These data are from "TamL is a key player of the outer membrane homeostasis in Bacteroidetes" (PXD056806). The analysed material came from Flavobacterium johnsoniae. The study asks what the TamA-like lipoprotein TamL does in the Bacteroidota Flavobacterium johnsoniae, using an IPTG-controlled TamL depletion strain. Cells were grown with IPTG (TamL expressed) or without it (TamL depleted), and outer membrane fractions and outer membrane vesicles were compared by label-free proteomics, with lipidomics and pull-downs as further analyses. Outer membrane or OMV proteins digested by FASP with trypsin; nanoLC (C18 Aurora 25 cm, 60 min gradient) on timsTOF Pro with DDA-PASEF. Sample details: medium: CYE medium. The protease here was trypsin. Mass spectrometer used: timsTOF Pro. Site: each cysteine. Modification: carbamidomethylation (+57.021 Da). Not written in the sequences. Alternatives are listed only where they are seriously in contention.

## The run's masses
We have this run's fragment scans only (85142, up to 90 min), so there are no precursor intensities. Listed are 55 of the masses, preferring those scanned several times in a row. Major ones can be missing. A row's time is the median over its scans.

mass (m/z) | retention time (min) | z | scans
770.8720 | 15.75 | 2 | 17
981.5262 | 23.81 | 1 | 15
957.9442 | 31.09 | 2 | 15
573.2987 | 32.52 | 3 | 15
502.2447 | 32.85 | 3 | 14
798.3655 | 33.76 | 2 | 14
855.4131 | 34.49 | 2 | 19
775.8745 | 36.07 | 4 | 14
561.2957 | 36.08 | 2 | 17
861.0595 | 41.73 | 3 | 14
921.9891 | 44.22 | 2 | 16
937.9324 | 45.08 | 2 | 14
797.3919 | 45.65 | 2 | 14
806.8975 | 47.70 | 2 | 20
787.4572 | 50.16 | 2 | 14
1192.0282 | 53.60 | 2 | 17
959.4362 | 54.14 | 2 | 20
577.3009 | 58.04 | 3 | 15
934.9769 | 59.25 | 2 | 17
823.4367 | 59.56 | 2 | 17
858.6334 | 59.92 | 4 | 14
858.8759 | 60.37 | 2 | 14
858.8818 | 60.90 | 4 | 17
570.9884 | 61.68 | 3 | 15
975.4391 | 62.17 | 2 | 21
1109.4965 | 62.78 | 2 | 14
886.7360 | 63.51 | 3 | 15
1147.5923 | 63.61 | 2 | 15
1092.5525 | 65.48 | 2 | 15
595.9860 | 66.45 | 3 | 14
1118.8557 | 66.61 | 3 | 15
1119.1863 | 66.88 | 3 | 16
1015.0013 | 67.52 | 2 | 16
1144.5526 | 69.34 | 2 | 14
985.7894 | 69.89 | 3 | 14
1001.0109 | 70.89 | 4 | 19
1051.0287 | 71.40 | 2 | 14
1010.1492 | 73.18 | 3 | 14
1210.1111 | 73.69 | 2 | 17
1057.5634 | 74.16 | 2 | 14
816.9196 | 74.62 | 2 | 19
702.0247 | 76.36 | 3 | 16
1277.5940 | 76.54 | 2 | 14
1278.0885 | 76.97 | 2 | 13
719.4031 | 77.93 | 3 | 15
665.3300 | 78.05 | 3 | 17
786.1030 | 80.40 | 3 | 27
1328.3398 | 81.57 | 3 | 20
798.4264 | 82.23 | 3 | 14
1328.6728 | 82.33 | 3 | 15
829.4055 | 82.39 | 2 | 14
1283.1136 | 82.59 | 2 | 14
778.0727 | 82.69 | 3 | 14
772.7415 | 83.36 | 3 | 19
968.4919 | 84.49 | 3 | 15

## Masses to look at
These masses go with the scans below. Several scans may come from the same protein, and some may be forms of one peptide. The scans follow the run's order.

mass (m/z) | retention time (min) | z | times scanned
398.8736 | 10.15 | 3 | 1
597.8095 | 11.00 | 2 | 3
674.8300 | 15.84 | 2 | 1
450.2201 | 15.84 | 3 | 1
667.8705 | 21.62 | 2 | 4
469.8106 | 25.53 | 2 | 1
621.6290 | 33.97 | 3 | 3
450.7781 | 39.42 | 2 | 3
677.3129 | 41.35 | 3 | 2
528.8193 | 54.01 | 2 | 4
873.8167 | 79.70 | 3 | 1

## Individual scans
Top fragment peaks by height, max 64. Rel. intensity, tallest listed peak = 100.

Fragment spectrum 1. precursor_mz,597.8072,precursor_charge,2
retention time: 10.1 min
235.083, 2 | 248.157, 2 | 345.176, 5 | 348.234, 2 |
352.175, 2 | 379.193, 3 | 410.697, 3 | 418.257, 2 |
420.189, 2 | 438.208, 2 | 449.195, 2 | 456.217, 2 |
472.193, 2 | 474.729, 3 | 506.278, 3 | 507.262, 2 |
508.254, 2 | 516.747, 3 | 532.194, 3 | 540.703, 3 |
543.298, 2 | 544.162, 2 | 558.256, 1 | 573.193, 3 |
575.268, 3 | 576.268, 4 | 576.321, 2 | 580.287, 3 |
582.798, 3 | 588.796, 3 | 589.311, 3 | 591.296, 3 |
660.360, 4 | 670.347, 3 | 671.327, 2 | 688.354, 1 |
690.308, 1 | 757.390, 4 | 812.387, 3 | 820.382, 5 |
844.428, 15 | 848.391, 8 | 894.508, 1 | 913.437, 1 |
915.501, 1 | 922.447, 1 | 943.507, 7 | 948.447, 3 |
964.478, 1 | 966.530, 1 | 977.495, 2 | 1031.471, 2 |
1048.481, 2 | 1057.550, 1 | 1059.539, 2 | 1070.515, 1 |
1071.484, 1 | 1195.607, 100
Assigned peaks: {"y2 +TK": 248.157, "y4 +CV": 507.262, "y6 +HL": 757.390, "y7 +S": 844.428, "y8 +V": 943.507, "y9 +N": 1057.550, "b4": 438.208, "b5 +H": 575.268, "b6 +L": 688.354, "b7 +C": 848.391, "b9 +VT": 1048.481, "b2-NH3": 235.083, "b6-H2O": 670.347, "b6-NH3": 671.327, "b9-NH3": 1031.471, "a6": 660.360, "a7": 820.382, "precursor-H2O++": 588.796}
Suggested sequence: HNVSHLCVTK
Certainty: firm

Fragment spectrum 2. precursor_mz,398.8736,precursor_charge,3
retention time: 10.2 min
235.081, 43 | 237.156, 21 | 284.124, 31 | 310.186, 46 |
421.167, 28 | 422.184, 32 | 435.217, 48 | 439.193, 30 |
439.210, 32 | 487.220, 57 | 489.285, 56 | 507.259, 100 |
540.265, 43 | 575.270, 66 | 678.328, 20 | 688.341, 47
The same neutral mass as scan 1, in a different charge state and at about the same time. Shared peaks include that scan's b5, b6 and y4.
Assigned peaks: {"y4": 507.259, "b5": 575.270, "b6 +L": 688.341, "b2-NH3": 235.081}
Suggested sequence: HNVSHLCVTK
Certainty: tentative

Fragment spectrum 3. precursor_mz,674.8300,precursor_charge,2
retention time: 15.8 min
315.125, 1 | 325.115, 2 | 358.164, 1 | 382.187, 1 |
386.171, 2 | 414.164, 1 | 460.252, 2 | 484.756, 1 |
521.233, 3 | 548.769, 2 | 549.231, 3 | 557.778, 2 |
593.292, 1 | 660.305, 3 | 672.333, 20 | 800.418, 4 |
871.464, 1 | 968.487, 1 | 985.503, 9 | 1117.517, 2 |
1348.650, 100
Assigned peaks: {"y4": 460.252, "y6 +PD": 672.333, "y8 +AK": 871.464, "y9 +N": 985.503, "y10++ +E": 557.778, "y11++ +A": 593.292, "b5": 549.231, "b10": 1117.517, "y9-NH3": 968.487, "y10-H2O++": 548.769, "b6-NH3": 660.305, "a5": 521.233, "precursor": 1348.650}
Suggested sequence: YAENAKPDLDGR
Certainty: firm

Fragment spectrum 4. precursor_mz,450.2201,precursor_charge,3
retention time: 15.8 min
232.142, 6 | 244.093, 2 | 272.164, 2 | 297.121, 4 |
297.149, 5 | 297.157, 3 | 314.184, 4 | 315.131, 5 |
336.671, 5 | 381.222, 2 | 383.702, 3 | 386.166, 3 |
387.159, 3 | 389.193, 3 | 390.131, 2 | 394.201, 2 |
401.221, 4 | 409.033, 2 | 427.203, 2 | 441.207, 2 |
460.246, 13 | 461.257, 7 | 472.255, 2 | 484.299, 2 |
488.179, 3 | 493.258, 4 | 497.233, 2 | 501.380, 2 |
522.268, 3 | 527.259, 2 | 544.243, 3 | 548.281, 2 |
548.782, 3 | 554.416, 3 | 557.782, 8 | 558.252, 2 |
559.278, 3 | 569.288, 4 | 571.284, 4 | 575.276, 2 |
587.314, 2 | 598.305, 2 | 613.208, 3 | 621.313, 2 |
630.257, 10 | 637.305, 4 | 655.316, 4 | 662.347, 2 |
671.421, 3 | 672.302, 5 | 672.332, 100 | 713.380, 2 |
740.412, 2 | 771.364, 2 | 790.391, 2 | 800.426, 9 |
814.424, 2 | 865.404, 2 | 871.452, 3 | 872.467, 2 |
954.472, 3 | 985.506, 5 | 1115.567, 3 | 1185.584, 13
Same neutral mass as scan 3, at another charge and at about the same time. Recurring here: that scan's y4, y6, y8, y9 and y10++.
Assigned peaks: {"y2 +GR": 232.142, "y4 +LD": 460.246, "y5 +D": 575.276, "y6 +P": 672.332, "y6++": 336.671, "y7 +K": 800.426, "y8 +A": 871.452, "y9 +N": 985.506, "y9++": 493.258, "y10++ +E": 557.782, "y11 +A": 1185.584, "y5-NH3": 558.252, "y6-NH3": 655.316, "y10-H2O++": 548.782, "EN internal": 244.093, "AEN-H2O internal": 297.121, "NAK internal": 314.184, "AEN internal": 315.131, "AENA internal": 386.166}
Suggested sequence: YAENAKPDLDGR
Certainty: firm

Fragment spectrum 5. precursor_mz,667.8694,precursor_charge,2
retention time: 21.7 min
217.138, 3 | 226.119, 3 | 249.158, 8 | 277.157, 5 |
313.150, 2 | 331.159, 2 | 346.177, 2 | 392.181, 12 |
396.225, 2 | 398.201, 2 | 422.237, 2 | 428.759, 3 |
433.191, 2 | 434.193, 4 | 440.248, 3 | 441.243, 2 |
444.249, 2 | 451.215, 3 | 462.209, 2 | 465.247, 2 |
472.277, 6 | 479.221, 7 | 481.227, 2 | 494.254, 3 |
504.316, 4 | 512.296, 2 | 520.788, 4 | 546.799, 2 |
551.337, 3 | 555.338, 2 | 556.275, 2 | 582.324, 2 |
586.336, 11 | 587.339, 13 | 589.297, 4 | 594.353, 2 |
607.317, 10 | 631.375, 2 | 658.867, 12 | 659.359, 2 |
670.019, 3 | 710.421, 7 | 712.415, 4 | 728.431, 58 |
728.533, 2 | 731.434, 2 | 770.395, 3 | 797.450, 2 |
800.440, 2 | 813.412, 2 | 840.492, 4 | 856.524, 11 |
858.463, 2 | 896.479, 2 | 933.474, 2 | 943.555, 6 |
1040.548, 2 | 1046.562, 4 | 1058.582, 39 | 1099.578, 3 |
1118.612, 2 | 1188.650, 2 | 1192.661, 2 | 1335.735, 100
Assigned peaks: {"y6": 631.375, "y7 +P": 728.431, "y8 +K": 856.524, "y8++": 428.759, "y9 +S": 943.555, "y9++": 472.277, "y10 +D": 1058.582, "y11++ +L": 586.336, "b2 +YL": 277.157, "b3 +D": 392.181, "b4 +S": 479.221, "b5 +K": 607.317, "b8 +PQT": 933.474, "b9 +L": 1046.562, "y7-H2O": 710.421, "y10-H2O++": 520.788, "b5-H2O": 589.297, "b10-H2O": 1099.578, "a2": 249.158, "precursor-H2O++": 658.867, "precursor-NH3++": 659.359, "PQ internal": 226.119, "DSK-H2O internal": 313.150, "DSK internal": 331.159, "PQTL internal": 440.248, "SKPQ internal": 441.243, "PQTLAA internal": 582.324}
Suggested sequence: YLDSKPQTLAAK
Certainty: firm

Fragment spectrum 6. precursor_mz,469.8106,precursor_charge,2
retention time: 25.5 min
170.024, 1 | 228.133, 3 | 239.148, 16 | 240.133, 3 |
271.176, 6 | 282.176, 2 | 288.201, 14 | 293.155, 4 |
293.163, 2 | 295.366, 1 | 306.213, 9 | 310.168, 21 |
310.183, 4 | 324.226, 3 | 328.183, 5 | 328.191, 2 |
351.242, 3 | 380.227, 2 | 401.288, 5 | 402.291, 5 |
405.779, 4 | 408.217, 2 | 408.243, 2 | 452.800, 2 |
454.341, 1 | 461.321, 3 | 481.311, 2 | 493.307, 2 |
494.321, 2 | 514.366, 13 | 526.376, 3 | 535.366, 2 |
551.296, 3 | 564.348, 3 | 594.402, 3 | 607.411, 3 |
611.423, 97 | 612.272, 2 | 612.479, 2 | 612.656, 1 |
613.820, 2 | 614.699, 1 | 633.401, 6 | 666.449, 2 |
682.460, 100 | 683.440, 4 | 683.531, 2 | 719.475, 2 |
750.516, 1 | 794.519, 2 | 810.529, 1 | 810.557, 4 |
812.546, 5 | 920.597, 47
Assigned peaks: {"y2 +IR": 288.201, "y3 +I": 401.288, "y4 +L": 514.366, "y5 +P": 611.423, "y5++": 306.213, "y6 +A": 682.460, "y7 +K": 810.557, "y7++": 405.779, "b3 +QKA": 328.191, "y2-NH3": 271.176, "y5-NH3": 594.402, "b2-H2O": 239.148, "b2-NH3": 240.133, "b3-H2O": 310.183, "b4-NH3": 408.217, "b6-H2O": 633.401, "PLI internal": 324.226}
Suggested sequence: QKAPLIIR
Certainty: firm

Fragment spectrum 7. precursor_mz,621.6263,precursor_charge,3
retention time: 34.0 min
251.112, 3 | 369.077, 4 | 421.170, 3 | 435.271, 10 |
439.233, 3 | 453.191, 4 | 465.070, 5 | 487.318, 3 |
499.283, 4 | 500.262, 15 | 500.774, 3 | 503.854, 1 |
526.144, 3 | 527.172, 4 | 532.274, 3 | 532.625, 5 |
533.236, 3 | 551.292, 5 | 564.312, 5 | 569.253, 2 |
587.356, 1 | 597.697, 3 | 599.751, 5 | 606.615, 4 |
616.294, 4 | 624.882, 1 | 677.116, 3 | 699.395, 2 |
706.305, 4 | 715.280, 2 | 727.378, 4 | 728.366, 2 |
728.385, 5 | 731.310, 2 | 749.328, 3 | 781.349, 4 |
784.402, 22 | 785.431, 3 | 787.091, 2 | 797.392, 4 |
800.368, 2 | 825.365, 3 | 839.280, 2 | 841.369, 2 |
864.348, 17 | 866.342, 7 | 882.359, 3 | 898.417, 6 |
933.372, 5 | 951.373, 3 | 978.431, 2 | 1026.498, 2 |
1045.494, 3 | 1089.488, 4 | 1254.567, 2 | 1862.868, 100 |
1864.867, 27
Assigned peaks: {"y3 +IFR": 435.271, "y4 +E": 564.312, "y5 +Y": 727.378, "y6 +G": 784.402, "y8++ +SK": 500.262, "b6": 749.328, "b7 +D": 864.348, "b8 +S": 951.373, "b6-H2O": 731.310, "b8-H2O": 933.372, "b12-NH3++": 706.305, "precursor": 1862.868}
Suggested sequence: GYQRDEDSKGYEIFR
Certainty: firm

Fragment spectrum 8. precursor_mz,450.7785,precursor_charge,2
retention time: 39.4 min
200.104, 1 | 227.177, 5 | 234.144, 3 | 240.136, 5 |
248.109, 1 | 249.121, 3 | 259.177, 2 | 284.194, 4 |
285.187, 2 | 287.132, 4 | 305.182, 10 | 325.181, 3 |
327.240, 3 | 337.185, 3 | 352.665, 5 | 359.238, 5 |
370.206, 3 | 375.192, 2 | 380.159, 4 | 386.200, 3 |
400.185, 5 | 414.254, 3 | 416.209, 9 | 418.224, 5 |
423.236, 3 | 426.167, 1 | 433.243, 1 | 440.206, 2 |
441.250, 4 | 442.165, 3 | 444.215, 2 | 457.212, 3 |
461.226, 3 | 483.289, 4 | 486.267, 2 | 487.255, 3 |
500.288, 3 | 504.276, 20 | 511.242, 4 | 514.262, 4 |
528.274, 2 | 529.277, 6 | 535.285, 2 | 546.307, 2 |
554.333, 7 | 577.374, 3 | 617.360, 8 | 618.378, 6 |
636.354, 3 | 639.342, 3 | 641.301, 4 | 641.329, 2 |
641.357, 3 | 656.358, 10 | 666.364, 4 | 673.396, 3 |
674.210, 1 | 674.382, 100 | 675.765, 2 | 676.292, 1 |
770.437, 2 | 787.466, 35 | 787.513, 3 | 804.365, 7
Assigned peaks: {"y2 +SK": 234.144, "y3 +A": 305.182, "y4 +Q": 433.243, "y5 +A": 504.276, "y6 +L": 617.360, "y7 +G": 674.382, "y8 +L": 787.466, "b2 +LL": 227.177, "b3 +G": 284.194, "y4-NH3": 416.209, "y5-H2O": 486.267, "y5-NH3": 487.255, "y8-NH3": 770.437, "AQ internal": 200.104, "QAS internal": 287.132, "GLAQ internal": 370.206}
Suggested sequence: LLGLAQASK
Certainty: firm

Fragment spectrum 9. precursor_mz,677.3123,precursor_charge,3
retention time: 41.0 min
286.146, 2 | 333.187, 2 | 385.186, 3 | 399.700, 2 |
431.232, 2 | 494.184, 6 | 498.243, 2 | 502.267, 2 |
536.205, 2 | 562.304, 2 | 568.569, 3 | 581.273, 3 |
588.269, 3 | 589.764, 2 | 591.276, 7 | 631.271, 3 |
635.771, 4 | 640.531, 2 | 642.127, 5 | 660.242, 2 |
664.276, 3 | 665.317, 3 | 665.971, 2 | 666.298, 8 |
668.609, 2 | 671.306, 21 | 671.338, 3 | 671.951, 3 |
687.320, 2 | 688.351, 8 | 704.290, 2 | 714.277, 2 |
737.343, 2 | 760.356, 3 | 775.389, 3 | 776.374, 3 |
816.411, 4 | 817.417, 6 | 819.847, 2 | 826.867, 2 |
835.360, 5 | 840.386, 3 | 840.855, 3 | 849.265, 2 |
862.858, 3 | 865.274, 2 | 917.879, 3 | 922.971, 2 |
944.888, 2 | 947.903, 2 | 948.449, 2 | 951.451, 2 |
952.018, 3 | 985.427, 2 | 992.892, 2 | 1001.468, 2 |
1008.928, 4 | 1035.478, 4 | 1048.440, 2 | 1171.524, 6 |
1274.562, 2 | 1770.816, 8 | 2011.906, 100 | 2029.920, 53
Assigned peaks: {"y2 +WK": 333.187, "y7": 835.360, "y8 +L": 948.449, "y9 +S": 1035.478, "y13++": 760.356, "y16 +GGH": 1770.816, "y17++ +M": 951.451, "y6-NH3": 704.290, "b5-NH3": 494.184, "b8-H2O": 840.386, "b11-NH3++": 589.764, "b16-NH3++": 840.855, "precursor-H2O+++": 671.306, "precursor": 2029.920}
Suggested sequence: QMGGHFVTHSLNEDGSWK
Certainty: good

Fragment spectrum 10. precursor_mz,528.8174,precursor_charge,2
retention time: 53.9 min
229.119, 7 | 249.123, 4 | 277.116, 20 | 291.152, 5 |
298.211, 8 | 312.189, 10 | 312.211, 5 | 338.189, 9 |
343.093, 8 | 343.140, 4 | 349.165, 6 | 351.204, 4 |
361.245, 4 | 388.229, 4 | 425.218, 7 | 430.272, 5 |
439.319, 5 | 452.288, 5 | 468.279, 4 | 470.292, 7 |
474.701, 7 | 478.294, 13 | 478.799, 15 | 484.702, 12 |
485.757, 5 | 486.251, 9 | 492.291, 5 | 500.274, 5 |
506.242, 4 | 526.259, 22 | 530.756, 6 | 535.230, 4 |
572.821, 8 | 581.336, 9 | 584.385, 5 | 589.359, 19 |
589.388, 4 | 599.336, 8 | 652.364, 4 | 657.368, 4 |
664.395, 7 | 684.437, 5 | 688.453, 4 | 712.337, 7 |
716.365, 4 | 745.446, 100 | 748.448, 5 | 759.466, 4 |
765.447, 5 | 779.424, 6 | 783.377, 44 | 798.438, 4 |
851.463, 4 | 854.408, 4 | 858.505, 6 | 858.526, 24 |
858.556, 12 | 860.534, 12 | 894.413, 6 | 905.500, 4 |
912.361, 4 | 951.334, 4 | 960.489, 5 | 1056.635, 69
Assigned peaks: {"y3 +TLK": 361.245, "y5 +VE": 589.359, "y7 +GV": 745.446, "y8 +I": 858.526, "y9++ +P": 478.294, "b3 +TPI": 312.189, "b5 +GV": 468.279, "b4-H2O": 351.204, "b8-H2O": 779.424, "precursor": 1056.635, "y9++ isotope": 478.799}
Suggested sequence: TPIGVVETLK
Certainty: firm

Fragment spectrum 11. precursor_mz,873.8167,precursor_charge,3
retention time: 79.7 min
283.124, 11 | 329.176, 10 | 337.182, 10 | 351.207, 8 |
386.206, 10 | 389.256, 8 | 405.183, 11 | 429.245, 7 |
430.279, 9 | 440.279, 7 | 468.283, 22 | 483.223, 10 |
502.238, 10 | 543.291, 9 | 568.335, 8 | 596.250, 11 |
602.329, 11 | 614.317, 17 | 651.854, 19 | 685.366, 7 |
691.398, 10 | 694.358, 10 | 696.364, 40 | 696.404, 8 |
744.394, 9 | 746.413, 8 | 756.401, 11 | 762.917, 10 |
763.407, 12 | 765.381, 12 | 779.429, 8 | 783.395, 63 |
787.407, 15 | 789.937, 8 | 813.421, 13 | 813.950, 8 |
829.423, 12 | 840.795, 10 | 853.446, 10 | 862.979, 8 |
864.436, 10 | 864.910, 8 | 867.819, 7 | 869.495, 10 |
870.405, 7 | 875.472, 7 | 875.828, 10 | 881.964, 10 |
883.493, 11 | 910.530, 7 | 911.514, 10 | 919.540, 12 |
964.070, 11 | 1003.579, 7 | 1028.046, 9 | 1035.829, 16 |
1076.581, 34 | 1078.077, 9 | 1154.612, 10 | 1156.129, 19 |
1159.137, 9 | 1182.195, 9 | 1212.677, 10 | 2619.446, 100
Assigned peaks: {"y3 +TLR": 389.256, "y6 +YGS": 696.364, "y7 +S": 783.395, "y20++": 1076.581, "y22++ +GV": 1154.612, "b5": 468.283, "b7 +VE": 696.404, "b9 +TL": 910.530, "b17++": 869.495, "y7-H2O": 765.381, "b4-H2O": 351.207, "b8-H2O": 779.429, "precursor-H2O+++": 867.819, "precursor": 2619.446, "KEGA internal": 386.206}
Suggested sequence: TPIGVVETLKEGADITLVSYGSTLR
Certainty: good

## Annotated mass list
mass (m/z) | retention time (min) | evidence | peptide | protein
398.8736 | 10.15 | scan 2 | HNVSHLCVTK (uncertain) | CBS domain-containing protein (A0A1M5STL0), if the peptide is right
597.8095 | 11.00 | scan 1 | HNVSHLCVTK | CBS domain-containing protein (A0A1M5STL0)
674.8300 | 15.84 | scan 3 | YAENAKPDLDGR | 3-methyl-2-oxobutanoate dehydrogenase (2-methylpropanoyl-transferring) (A5FBA2)
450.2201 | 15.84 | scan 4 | YAENAKPDLDGR | 3-methyl-2-oxobutanoate dehydrogenase (2-methylpropanoyl-transferring) (A5FBA2)
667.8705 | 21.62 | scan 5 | YLDSKPQTLAAK | 3-methyl-2-oxobutanoate dehydrogenase (2-methylpropanoyl-transferring) (A5FBA2)
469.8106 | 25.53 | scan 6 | QKAPLIIR | 3-methyl-2-oxobutanoate dehydrogenase (2-methylpropanoyl-transferring) (A5FBA2)
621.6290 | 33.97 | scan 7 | GYQRDEDSKGYEIFR | 3-methyl-2-oxobutanoate dehydrogenase (2-methylpropanoyl-transferring) (A5FBA2)
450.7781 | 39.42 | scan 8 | LLGLAQASK | 3-methyl-2-oxobutanoate dehydrogenase (2-methylpropanoyl-transferring) (A5FBA2)
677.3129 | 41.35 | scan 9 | QMGGHFVTHSLNEDGSWK | 3-methyl-2-oxobutanoate dehydrogenase (2-methylpropanoyl-transferring) (A5FBA2)
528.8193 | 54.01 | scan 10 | TPIGVVETLK | 3-methyl-2-oxobutanoate dehydrogenase (2-methylpropanoyl-transferring) (A5FBA2)
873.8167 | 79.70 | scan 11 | TPIGVVETLKEGADITLVSYGSTLR | 3-methyl-2-oxobutanoate dehydrogenase (2-methylpropanoyl-transferring) (A5FBA2)

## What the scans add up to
- Scans 3, 4, 5, 6, 7, 8, 9, 10 and 11: 8 peptides of 3-methyl-2-oxobutanoate dehydrogenase (2-methylpropanoyl-transferring) (Fjoh_4512, A5FBA2). These scans cover residues 112-129, 151-159, 239-253, 461-472, 574-581, 656-680 and 751-762 of its 804 residues.